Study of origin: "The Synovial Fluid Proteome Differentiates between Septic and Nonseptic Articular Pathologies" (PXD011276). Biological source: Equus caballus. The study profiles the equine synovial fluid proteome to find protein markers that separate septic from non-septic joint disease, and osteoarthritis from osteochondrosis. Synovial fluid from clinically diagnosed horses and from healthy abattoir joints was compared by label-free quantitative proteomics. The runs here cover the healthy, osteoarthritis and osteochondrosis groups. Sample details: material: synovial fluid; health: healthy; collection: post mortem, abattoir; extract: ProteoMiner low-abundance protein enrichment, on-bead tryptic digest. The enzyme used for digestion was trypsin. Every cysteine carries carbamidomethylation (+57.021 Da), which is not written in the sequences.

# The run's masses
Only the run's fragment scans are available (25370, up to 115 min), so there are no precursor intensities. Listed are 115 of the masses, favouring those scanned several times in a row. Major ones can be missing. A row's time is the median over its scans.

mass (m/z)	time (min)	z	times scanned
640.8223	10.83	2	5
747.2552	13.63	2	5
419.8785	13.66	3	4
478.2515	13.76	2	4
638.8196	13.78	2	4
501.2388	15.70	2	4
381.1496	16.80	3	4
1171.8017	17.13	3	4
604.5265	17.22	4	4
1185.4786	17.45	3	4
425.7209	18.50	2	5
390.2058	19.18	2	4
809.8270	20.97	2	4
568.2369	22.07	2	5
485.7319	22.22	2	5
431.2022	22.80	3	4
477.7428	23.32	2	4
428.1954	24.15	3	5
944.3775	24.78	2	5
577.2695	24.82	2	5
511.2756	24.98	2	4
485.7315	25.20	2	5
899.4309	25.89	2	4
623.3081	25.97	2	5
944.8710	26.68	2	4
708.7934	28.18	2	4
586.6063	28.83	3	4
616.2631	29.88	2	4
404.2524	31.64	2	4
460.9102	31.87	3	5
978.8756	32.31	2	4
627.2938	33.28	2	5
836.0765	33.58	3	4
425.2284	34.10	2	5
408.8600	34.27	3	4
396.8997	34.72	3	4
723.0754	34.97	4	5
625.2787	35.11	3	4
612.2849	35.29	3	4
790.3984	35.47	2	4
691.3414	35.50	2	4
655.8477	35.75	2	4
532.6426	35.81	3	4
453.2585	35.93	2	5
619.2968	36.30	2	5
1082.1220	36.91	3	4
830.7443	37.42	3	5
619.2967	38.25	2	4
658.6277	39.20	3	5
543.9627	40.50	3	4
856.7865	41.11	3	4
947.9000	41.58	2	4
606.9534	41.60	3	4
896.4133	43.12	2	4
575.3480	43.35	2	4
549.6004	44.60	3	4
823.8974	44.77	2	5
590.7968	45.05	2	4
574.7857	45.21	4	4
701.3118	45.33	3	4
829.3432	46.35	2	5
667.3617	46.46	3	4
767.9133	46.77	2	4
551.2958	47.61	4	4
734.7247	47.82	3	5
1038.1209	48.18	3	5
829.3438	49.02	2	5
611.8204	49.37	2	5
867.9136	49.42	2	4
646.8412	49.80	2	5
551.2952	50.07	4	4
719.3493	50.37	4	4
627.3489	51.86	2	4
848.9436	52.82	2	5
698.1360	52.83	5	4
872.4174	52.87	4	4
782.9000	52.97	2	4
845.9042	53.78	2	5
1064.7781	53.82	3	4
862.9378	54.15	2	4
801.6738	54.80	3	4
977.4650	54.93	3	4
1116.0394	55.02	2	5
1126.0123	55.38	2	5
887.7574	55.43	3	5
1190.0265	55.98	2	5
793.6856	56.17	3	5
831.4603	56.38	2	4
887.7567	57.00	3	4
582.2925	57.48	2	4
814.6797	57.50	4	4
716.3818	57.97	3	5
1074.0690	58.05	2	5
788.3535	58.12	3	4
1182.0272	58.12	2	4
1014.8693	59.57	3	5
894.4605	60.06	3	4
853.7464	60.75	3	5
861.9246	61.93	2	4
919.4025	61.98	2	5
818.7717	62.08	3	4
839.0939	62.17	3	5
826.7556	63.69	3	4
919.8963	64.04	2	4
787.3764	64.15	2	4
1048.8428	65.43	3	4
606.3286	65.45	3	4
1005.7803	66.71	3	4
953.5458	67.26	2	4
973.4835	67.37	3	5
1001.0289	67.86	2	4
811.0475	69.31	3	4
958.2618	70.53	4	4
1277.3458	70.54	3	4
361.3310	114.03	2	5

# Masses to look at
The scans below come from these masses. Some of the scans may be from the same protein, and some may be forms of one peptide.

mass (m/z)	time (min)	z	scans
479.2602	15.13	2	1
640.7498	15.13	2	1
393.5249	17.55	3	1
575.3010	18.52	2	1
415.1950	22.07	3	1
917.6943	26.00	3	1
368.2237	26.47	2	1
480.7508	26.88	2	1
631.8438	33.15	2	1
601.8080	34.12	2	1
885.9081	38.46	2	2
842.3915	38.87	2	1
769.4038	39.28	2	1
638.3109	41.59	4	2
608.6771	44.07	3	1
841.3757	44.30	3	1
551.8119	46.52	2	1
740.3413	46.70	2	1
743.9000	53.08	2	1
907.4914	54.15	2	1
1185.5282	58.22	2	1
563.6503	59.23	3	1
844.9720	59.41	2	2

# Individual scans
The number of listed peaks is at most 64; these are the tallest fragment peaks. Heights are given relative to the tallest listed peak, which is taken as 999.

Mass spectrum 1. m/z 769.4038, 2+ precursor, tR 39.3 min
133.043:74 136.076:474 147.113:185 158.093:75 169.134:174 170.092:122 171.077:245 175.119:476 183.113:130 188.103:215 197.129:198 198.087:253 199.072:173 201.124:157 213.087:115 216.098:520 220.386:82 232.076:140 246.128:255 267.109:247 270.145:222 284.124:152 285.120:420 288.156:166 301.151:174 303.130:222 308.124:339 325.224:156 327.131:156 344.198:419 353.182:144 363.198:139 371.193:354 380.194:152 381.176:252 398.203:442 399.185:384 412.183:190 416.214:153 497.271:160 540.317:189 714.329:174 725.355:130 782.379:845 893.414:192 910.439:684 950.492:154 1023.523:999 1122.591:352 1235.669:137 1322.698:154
Call: QSSLVLQGTNFSTR
Confidence: confident
Fragment assignments: 1023.523 (y9); 782.379 (y7); 910.439 (y8); 216.098 (b2); 175.119 (y1); 398.203 (b4-H2O); 285.120 (b3-H2O); 399.185 (b4-NH3); 1122.591 (y10); 198.087 (b2-H2O); 303.130 (b3); 270.145 (SSL-H2O internal); 188.103 (a2); 893.414 (y8-NH3); 199.072 (b2-NH3); 288.156 (SSL internal); 497.271 (b5-H2O); 201.124 (SL internal); 1322.698 (y12); 416.214 (b4); 363.198 (y3); 1235.669 (y11); 725.355 (y6); 183.113 (SL-H2O internal); 158.093 (y1-NH3)

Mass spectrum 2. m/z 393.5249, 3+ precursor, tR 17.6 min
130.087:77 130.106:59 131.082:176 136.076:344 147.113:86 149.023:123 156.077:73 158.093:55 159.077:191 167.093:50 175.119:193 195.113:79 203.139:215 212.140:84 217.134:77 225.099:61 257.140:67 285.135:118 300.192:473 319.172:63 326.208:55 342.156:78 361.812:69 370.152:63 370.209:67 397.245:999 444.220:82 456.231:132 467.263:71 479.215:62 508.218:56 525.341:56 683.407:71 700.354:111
Call: HFGHPFHSGR
Confidence: confident
Fragment assignments: 175.119 (y1); 456.231 (y4); 285.135 (b2); 700.354 (y6); 342.156 (b3); 257.140 (a2); 319.172 (y3); 479.215 (b4); 158.093 (y1-NH3)

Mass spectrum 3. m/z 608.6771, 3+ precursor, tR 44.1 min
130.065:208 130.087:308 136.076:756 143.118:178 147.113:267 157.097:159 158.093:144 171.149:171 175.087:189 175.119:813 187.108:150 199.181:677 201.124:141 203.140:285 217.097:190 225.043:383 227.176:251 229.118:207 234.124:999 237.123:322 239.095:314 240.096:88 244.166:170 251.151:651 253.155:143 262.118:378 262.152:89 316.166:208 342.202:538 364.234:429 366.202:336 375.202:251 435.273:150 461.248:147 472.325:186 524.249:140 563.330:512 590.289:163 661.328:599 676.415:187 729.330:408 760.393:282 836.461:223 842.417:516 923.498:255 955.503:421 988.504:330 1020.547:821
Call: LHIAQLQPSSNYLALR
Confidence: confident
Fragment assignments: 1020.547 (y9); 175.119 (y1); 136.076 (imm(Y)); 251.151 (b2); 563.330 (b5); 364.234 (b3); 760.393 (b14-NH3++); 923.498 (y8); 836.461 (y7); 676.415 (b6); 472.325 (y4); 435.273 (b4); 158.093 (y1-NH3)

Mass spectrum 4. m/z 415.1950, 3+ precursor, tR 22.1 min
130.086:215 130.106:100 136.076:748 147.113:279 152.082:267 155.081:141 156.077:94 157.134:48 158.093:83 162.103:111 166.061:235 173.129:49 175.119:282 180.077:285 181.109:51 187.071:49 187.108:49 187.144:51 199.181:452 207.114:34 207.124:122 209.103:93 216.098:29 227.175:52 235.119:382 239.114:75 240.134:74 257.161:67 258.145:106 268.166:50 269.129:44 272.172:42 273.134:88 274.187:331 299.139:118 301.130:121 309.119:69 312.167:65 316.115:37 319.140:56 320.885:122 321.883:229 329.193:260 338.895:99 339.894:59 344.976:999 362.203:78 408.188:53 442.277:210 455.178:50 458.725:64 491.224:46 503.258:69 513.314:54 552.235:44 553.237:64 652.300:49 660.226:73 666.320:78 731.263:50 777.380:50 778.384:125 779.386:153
Call: HYDEDAAIGPR
Confidence: confident
Fragment assignments: 136.076 (imm(Y)); 175.119 (y1); 329.193 (y3); 442.277 (y4); 301.130 (b2); 273.134 (a2); 158.093 (y1-NH3); 660.226 (b5); 257.161 (y5++); 312.167 (y3-NH3); 513.314 (y5); 268.166 (IGP internal); 731.263 (b6); 272.172 (y2); 316.115 (EDA internal)

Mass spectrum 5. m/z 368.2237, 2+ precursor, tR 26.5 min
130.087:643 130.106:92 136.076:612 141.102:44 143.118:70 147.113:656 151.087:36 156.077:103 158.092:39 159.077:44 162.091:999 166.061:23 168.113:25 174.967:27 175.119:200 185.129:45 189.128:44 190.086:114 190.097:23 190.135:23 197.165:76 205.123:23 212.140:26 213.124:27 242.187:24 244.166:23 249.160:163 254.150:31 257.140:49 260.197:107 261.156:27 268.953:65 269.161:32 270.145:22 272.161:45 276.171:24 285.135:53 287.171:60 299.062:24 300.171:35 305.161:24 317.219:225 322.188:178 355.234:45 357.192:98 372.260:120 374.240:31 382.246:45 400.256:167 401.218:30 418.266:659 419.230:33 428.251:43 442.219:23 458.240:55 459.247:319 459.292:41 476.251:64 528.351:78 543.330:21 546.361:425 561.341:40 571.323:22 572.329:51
Call: FIGTGIK
Confidence: confident
Fragment assignments: 418.266 (y4); 147.113 (y1); 130.087 (y1-NH3); 317.219 (y3); 400.256 (y4-H2O); 260.197 (y2); 476.251 (b5); 458.240 (b5-H2O); 272.161 (IGT internal); 300.171 (b3-H2O); 419.230 (b4); 254.150 (IGT-H2O internal); 401.218 (b4-H2O); 242.187 (y2-H2O); 571.323 (b6-H2O)

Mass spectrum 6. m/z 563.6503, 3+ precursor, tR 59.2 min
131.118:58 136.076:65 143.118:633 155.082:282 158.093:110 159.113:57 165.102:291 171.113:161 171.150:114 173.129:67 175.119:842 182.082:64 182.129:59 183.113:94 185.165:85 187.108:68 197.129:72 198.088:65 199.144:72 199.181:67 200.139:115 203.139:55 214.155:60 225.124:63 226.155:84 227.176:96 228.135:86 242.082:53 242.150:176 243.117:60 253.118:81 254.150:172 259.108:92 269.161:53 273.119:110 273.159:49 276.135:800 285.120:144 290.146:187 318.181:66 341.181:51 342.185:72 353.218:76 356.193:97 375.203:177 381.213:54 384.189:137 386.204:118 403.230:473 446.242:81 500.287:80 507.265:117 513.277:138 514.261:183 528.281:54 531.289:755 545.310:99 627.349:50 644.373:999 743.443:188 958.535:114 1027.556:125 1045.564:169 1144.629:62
Call: GIFQVVSGGTVLQLDR
Confidence: confident
Fragment assignments: 644.373 (b6); 175.119 (y1); 276.135 (FQ internal); 531.289 (y4); 143.118 (a2); 403.230 (y3); 743.443 (y6); 290.146 (y2); 514.261 (y4-NH3); 375.203 (FQV internal); 242.150 (LQ internal); 1045.564 (b11); 171.113 (b2); 513.277 (y4-H2O); 1027.556 (b11-H2O); 386.204 (y3-NH3); 200.139 (QV-CO internal); 958.535 (y9); 171.150 (VV-CO internal); 273.119 (y2-NH3); 158.093 (y1-NH3); 545.310 (b5); 228.135 (QV internal); 446.242 (b4); 199.144 (VV internal); 187.108 (VS internal); 318.181 (b3); 1144.629 (y11); 214.155 (LQ-CO internal); 159.113 (VS-CO internal); 528.281 (b5-NH3); 627.349 (b6-NH3)

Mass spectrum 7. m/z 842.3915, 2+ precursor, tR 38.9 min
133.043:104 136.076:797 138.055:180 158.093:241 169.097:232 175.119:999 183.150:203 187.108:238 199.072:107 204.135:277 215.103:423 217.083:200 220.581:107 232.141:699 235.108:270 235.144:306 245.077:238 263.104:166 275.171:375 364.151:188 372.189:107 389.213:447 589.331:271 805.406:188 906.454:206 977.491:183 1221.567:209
Call: VDFTDEATSESLNAGK
Confidence: confident
Fragment assignments: 389.213 (y4); 215.103 (b2); 275.171 (y3); 204.135 (y2); 589.331 (y6); 187.108 (a2); 1221.567 (y12); 906.454 (y9); 364.151 (DFT internal); 805.406 (y8); 977.491 (y10); 372.189 (y4-NH3)

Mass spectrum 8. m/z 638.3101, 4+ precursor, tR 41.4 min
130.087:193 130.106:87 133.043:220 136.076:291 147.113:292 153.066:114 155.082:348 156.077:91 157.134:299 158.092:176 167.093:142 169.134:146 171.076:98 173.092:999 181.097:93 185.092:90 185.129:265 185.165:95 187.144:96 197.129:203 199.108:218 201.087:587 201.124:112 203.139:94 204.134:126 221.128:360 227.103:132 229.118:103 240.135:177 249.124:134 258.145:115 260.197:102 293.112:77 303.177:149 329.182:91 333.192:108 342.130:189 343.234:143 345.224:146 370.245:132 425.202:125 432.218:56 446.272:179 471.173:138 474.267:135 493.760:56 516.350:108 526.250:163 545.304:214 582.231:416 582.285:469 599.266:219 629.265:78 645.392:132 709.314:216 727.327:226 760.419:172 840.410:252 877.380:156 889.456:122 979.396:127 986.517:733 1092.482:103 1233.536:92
Call: MPSWFDLM(ox)GLSPDAPEDEAGIKK
Confidence: tentative
Next best: MPSWFDLMGLSP(ox)DAPEDEAGIKK (doubtful); MPSW(ox)FDLMGLSPDAPEDEAGIKK (doubtful); M(ox)PSWFDLMGLSPDAPEDEAGIKK (doubtful)
Fragment assignments under the best match: 986.517 (y9); 147.113 (y1); 130.087 (y1-NH3); 760.419 (y7); 877.380 (b7); 645.392 (y6); 889.456 (y8); 516.350 (y5); 493.760 (y9++)

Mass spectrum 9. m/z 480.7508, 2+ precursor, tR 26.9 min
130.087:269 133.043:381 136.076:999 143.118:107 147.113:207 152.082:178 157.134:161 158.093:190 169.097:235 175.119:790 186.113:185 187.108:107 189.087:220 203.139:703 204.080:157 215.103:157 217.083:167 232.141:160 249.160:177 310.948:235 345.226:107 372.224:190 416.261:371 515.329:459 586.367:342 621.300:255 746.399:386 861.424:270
Call: VDCAVAIGR
Confidence: confident
Fragment assignments: 175.119 (y1); 515.329 (y5); 746.399 (y7); 133.043 (imm(C(cam))); 416.261 (y4); 586.367 (y6); 861.424 (y8); 158.093 (y1-NH3); 232.141 (y2); 215.103 (b2); 345.226 (y3); 187.108 (a2)

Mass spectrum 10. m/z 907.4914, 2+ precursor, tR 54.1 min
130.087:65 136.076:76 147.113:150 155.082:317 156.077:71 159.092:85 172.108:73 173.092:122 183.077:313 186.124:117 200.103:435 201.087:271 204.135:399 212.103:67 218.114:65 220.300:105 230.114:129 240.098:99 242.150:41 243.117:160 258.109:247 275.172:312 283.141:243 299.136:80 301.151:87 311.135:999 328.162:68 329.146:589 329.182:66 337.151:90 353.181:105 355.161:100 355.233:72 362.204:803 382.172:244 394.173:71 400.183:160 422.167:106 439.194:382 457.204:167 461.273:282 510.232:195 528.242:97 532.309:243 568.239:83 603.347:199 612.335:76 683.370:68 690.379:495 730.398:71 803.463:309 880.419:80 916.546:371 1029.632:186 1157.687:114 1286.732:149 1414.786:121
Call: EAQAGAEQLLLSAAVSAGK
Confidence: confident
Fragment assignments: 311.135 (b3-H2O); 362.204 (y4); 329.146 (b3); 690.379 (y8); 200.103 (AQ internal); 204.135 (y2); 439.194 (b5-H2O); 916.546 (y10); 183.077 (b2-H2O); 275.172 (y3); 803.463 (y9); 461.273 (y5); 201.087 (b2); 258.109 (EQ internal); 382.172 (b4-H2O); 532.309 (y6); 603.347 (y7); 510.232 (b6-H2O); 1029.632 (y11); 457.204 (b5); 400.183 (b4); 147.113 (y1); 1286.732 (y13); 230.114 (SAA internal); 173.092 (a2); 1414.786 (y15); 186.124 (y2-H2O); 1157.687 (y12); 240.098 (EQ-H2O internal); 528.242 (b6); 301.151 (a3); 880.419 (b9-H2O); 172.108 (AQ-CO internal); 355.233 (QLL internal); 328.162 (AQAG internal); 212.103 (SAA-H2O internal); 329.182 (SAAV internal); 130.087 (y1-NH3); 242.150 (QL internal)

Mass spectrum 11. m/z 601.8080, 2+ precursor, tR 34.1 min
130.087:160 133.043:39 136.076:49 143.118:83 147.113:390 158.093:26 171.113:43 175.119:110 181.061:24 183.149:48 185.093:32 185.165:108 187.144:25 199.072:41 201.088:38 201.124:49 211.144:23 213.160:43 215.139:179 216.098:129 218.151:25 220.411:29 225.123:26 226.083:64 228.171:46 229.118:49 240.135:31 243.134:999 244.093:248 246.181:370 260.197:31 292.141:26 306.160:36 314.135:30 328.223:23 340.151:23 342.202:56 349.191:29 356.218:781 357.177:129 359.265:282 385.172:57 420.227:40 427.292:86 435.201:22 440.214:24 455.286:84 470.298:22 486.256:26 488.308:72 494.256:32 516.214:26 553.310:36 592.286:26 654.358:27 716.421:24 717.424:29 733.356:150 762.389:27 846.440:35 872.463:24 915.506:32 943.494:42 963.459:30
Call: NEIIPSEAMAK
Confidence: confident
Fragment assignments: 356.218 (EII internal); 147.113 (y1); 244.093 (b2); 130.087 (y1-NH3); 733.356 (y7); 216.098 (a2); 357.177 (b3); 226.083 (b2-H2O); 385.172 (PSEA internal); 201.124 (y2-NH3); 420.227 (y4); 846.440 (y8); 314.135 (PSE internal); 349.191 (y3); 516.214 (PSEAM internal); 218.151 (y2); 340.151 (b3-NH3)

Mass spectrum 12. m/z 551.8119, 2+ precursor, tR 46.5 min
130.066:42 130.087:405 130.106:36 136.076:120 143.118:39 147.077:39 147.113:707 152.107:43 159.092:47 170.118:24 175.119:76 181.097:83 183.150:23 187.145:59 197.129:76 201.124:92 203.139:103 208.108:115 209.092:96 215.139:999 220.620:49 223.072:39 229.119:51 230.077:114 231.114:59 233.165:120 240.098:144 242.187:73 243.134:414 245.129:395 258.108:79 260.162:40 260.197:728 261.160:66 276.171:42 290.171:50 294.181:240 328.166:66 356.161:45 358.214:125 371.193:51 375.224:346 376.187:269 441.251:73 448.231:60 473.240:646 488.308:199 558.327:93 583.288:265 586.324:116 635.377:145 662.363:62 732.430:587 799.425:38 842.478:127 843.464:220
Call: LEQPFLDLK
Confidence: confident
Fragment assignments: 215.139 (a2); 260.197 (y2); 147.113 (y1); 473.240 (PFLD internal); 732.430 (y6); 243.134 (b2); 130.087 (y1-NH3); 245.129 (PF internal); 375.224 (y3); 376.187 (FLD internal); 843.464 (y7-NH3); 488.308 (y4); 635.377 (y5); 240.098 (EQ-H2O internal); 842.478 (y7-H2O); 358.214 (PFL internal); 233.165 (FL-CO internal); 586.324 (PFLDL internal); 201.124 (LD-CO internal); 258.108 (EQ internal); 242.187 (y2-H2O); 261.160 (FL internal); 229.119 (LD internal); 371.193 (b3)

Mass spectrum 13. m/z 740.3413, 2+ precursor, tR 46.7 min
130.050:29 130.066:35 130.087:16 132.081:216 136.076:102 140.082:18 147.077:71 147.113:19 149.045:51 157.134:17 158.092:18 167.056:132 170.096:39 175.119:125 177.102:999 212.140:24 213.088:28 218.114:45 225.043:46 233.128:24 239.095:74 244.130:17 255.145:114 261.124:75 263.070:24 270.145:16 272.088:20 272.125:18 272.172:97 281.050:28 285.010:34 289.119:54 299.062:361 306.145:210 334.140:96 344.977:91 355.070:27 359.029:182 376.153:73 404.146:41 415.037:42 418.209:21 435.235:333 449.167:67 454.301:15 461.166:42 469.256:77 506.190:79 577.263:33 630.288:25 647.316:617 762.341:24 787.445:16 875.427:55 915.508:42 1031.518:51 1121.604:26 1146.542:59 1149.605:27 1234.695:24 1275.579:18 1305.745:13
Call: no peptide assigned

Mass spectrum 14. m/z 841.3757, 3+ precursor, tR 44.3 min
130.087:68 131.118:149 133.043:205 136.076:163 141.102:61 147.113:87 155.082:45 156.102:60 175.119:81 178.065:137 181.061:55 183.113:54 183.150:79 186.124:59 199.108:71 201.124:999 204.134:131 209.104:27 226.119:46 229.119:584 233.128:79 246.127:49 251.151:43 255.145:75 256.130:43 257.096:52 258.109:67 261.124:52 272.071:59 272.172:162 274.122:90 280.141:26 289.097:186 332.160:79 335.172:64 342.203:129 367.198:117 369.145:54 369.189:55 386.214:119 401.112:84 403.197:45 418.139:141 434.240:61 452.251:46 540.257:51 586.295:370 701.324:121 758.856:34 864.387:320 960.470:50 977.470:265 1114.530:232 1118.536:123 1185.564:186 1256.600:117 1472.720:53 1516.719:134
Call: DILCQECSPYAAHLYDAENPR
Confidence: confident
Fragment assignments: 201.124 (a2); 229.119 (b2); 586.295 (y5); 864.387 (y7); 977.470 (y8); 1114.530 (y9); 133.043 (imm(C(cam))); 289.097 (CQ internal); 1185.564 (y10); 136.076 (imm(Y)); 272.172 (y2); 418.139 (CQE internal); 1516.719 (y13); 342.203 (b3); 701.324 (y6); 386.214 (y3); 1256.600 (y11); 274.122 (LC internal); 175.119 (y1); 233.128 (PY-CO internal); 332.160 (PYA internal); 255.145 (y2-NH3); 258.109 (QE internal); 369.189 (y3-NH3); 261.124 (PY internal); 540.257 (PYAAH internal); 246.127 (LC-CO internal); 403.197 (PYAA internal); 251.151 (HL internal); 758.856 (y13++); 209.104 (AH internal); 280.141 (AAH internal)
Likely co-fragmented peptide: LPGPTVSASYTLEYGK, 2+, precursor 841.94. Ions: 147.113 (y1); 204.134 (y2); 367.198 (y3); 960.470 (y8); 1118.536 (y10); 1472.720 (y14)

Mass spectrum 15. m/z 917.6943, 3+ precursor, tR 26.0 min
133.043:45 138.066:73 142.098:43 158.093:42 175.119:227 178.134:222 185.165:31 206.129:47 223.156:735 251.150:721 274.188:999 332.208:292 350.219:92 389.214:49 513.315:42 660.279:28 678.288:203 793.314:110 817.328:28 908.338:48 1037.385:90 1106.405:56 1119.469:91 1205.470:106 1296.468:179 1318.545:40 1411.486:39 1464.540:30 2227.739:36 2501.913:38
Call: HLVCNGDRDCLDGSDEDDCEDVR
Confidence: confident
Fragment assignments: 274.188 (y2); 223.156 (a2); 251.150 (b2); 332.208 (b3-H2O); 175.119 (y1); 678.288 (y5); 1296.468 (y11); 793.314 (y6); 350.219 (b3); 1037.385 (y8); 389.214 (y3); 908.338 (y7); 133.043 (imm(C(cam))); 158.093 (y1-NH3); 1411.486 (y12); 660.279 (y5-H2O)

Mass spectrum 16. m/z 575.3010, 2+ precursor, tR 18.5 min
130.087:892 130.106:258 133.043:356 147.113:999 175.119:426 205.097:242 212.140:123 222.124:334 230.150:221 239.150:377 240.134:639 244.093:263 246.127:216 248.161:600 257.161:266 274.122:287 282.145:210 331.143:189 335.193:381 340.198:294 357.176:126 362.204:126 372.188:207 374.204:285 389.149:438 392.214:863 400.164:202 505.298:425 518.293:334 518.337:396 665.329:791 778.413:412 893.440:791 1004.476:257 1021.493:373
Call: KQDICLGSTK
Confidence: confident
Fragment assignments: 147.113 (y1); 130.087 (y1-NH3); 392.214 (y4); 665.329 (y6); 893.440 (y8); 240.134 (b2-NH3); 248.161 (y2); 389.149 (DIC internal); 505.298 (y5); 778.413 (y7); 335.193 (y3); 239.150 (b2-H2O); 1021.493 (y9); 133.043 (imm(C(cam))); 274.122 (IC internal); 374.204 (y4-H2O); 257.161 (b2); 244.093 (QD internal); 1004.476 (y9-NH3); 230.150 (y2-H2O); 246.127 (IC-CO internal); 372.188 (b3); 331.143 (CLG internal); 357.176 (QDI internal)

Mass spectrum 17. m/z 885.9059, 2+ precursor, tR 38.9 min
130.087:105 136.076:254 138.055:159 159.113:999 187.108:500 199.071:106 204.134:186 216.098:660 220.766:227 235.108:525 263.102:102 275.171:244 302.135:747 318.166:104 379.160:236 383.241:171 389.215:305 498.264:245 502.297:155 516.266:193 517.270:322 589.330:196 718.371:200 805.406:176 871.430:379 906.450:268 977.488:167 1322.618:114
Compared with scan 7, the neutral mass is about 87.03 Da heavier. Shared peaks include that scan's y2, y3, y4, y6, y8, y9 and y10. Shifted by that mass: scan 7's b2 to 302.135 (b3 here).
Call: SVDFTDEATSESLNAGK
Confidence: confident
Fragment assignments: 159.113 (a2); 302.135 (b3); 235.108 (DF-CO internal); 187.108 (b2); 389.215 (y4); 906.450 (y9); 275.171 (y3); 718.371 (y7); 589.330 (y6); 204.134 (y2); 805.406 (y8); 977.488 (y10); 502.297 (y5); 1322.618 (y13); 130.087 (y1-NH3); 263.102 (DF internal)

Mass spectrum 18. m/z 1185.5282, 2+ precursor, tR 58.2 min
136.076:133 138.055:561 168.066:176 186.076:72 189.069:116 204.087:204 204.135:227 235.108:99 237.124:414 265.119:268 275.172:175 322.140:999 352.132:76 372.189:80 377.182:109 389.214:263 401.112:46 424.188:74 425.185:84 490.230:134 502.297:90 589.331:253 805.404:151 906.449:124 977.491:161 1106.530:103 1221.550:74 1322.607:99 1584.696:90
Against scan 17, the neutral mass is about 599.24 Da heavier. Recurring here: that scan's y3, y4, y5, y6, y8, y9, y10 and y13.
Call: TYGMFSVDFTDEATSESLNAGK
Confidence: confident
Fragment assignments: 322.140 (b3); 237.124 (a2); 265.119 (b2); 389.214 (y4); 589.331 (y6); 204.135 (y2); 275.172 (y3); 977.491 (y10); 805.404 (y8); 136.076 (imm(Y)); 906.449 (y9); 189.069 (GM internal); 1106.530 (y11); 1322.607 (y13); 235.108 (FS internal); 502.297 (y5); 1584.696 (y15); 372.189 (y4-NH3); 352.132 (YGM internal); 1221.550 (y12)

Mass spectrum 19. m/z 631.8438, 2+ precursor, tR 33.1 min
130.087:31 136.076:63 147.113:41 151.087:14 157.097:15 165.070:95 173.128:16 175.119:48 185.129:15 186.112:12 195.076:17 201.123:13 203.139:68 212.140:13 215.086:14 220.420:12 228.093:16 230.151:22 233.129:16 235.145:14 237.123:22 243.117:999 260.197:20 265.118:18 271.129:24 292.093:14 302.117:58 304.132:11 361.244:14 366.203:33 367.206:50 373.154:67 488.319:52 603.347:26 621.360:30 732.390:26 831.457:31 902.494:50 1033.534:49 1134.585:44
Call: KTMAVEDIISR
Confidence: confident
Fragment assignments: 488.319 (y4); 902.494 (y8); 1033.534 (y9); 175.119 (y1); 1134.585 (y10); 831.457 (y7); 603.347 (y5); 732.390 (y6); 230.151 (b2); 212.140 (b2-H2O)

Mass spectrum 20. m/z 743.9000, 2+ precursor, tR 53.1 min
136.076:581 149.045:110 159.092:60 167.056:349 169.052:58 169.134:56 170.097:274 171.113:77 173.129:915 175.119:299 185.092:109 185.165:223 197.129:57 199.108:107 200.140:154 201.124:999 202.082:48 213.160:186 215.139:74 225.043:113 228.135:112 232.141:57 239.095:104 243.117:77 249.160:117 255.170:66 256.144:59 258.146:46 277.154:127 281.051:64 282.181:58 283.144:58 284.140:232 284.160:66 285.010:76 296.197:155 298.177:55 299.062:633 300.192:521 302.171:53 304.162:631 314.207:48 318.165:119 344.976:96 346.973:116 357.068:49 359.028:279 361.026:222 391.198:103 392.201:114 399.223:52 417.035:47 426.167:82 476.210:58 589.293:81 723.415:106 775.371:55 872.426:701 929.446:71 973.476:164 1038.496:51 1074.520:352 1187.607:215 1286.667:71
Call: SIVLTTPWIGDER
Confidence: confident
Fragment assignments: 201.124 (b2); 173.129 (a2); 872.426 (y7); 304.162 (y2); 300.192 (b3); 1074.520 (y9); 175.119 (y1); 284.140 (PW internal); 185.165 (IV-CO internal); 1187.607 (y10); 213.160 (IV internal); 973.476 (y8); 296.197 (VLT-H2O internal); 199.108 (TP internal); 589.293 (y5); 171.113 (IG internal); 215.139 (LT internal); 1286.667 (y11); 159.092 (imm(W)); 256.144 (PW-CO internal); 476.210 (y4); 282.181 (b3-H2O); 197.129 (LT-H2O internal); 775.371 (y6); 314.207 (VLT internal)

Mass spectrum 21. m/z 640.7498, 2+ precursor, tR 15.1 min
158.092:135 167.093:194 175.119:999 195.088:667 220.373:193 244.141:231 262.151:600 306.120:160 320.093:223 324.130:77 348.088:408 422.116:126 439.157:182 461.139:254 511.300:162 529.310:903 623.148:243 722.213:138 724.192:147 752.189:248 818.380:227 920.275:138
Call: HGEDCEPAVSR and an aluminium ion in place of three protons (+23.958 Da), position not fixed by the fragments
Confidence: fairly confident
Fragment assignments: 175.119 (y1); 529.310 (y5); 195.088 (b2); 262.151 (y2); 348.088 (b3); 752.189 (b6); 623.148 (b5); 244.141 (y2-H2O); 818.380 (y7); 320.093 (a3); 167.093 (a2); 511.300 (y5-H2O); 724.192 (a6); 920.275 (b8); 158.092 (y1-NH3)

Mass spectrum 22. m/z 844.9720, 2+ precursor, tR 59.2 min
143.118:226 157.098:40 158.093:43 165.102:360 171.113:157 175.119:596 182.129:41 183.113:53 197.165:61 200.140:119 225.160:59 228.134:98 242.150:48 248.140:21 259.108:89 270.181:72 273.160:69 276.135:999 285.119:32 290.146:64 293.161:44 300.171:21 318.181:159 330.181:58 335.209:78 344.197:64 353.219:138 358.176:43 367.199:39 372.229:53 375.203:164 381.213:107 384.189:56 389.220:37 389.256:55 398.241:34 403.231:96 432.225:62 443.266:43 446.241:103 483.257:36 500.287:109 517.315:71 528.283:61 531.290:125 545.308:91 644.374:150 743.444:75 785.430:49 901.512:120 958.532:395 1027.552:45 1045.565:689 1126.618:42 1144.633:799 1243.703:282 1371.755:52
Same neutral mass as scan 6, at another charge and at about the same time. Shared peaks include scan 6's b11, y1, y2, y3, y4, y6, y9 and y11.
Call: GIFQVVSGGTVLQLDR
Confidence: confident
Fragment assignments: 276.135 (FQ internal); 1144.633 (y11); 1045.565 (b11); 175.119 (y1); 958.532 (y9); 1243.703 (y12); 143.118 (a2); 375.203 (FQV internal); 318.181 (b3); 171.113 (b2); 644.374 (b6); 531.290 (y4); 901.512 (y8); 200.140 (QV-CO internal); 446.241 (b4); 228.134 (QV internal); 403.231 (y3); 545.308 (b5); 743.444 (y6); 517.315 (a5); 290.146 (y2); 528.283 (b5-NH3); 1371.755 (y13); 242.150 (LQ internal); 1027.552 (b11-H2O); 158.093 (y1-NH3); 1126.618 (y11-H2O); 389.220 (IFQ internal); 300.171 (b3-H2O); 248.140 (FQ-CO internal)

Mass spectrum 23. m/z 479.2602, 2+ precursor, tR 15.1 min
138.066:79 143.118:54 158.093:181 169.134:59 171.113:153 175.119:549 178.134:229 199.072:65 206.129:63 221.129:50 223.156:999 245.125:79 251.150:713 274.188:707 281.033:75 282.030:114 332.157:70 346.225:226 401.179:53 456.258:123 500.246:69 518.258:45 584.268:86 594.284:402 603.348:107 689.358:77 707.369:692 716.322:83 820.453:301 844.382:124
Call: HLKMCIR
Confidence: fairly confident
Fragment assignments: 223.156 (a2); 251.150 (b2); 707.369 (y5); 175.119 (y1); 820.453 (y6); 158.093 (y1-NH3)

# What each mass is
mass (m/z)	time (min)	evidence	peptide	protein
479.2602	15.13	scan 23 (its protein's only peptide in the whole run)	HLKMCIR	TOR1A (rests on one peptide)
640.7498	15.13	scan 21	HGEDCEPAVSR plus an aluminium ion in place of three protons (+23.958 Da), site not determined	hrg
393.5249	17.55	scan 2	HFGHPFHSGR	hrg
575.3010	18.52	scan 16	KQDICLGSTK	HHIPL2
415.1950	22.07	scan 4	HYDEDAAIGPR	ECRG4 augurin (A0A9L0SGK4)
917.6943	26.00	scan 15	HLVCNGDRDCLDGSDEDDCEDVR	C8A
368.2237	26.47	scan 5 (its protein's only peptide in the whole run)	FIGTGIK	ATG2B (rests on one peptide)
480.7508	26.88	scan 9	VDCAVAIGR	ADAMTS13
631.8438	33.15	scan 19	KTMAVEDIISR	C8A
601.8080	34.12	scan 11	NEIIPSEAMAK	OAF
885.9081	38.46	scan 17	SVDFTDEATSESLNAGK	CILP
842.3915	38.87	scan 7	VDFTDEATSESLNAGK	CILP
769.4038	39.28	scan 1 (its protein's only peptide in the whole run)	QSSLVLQGTNFSTR	ANGPT4 (rests on one peptide)
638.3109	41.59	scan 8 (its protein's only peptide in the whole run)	MPSWFDLM(ox)GLSPDAPEDEAGIKK (only a guess)	LYPLA2, if the peptide is right (rests on one peptide)
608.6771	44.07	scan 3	LHIAQLQPSSNYLALR	ADAMTSL4
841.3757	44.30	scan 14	DILCQECSPYAAHLYDAENPR	HHIPL2
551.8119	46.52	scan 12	LEQPFLDLK	HHIPL2
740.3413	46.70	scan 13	not assigned	-
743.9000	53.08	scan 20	SIVLTTPWIGDER	HHIPL2
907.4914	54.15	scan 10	EAQAGAEQLLLSAAVSAGK	CHI3L1
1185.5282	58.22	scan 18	TYGMFSVDFTDEATSESLNAGK	CILP
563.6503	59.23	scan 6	GIFQVVSGGTVLQLDR	C1QA
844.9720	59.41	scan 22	GIFQVVSGGTVLQLDR	C1QA

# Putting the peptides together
- Scans 2 and 21: 2 peptides of Histidine-rich glycoprotein (hrg, A0A915VF08). These scans cover residues 88-98 and 261-270 of its 509 residues.
- Scans 7, 17 and 18: 3 peptides of Cartilage intermediate layer protein (CILP, F7C2J3). These scans cover residues 667-688 of its 1195 residues.
- Scans 12, 14, 16 and 20: 4 peptides of HHIP like 2 (HHIPL2, F6TAH8). These scans cover residues 106-126, 254-275 and 545-554 of its 757 residues.
- Scans 15 and 19: 2 peptides of Complement C8 alpha chain (C8A, A0A5F5PQS3). These scans cover residues 115-137 and 417-427 of its 589 residues.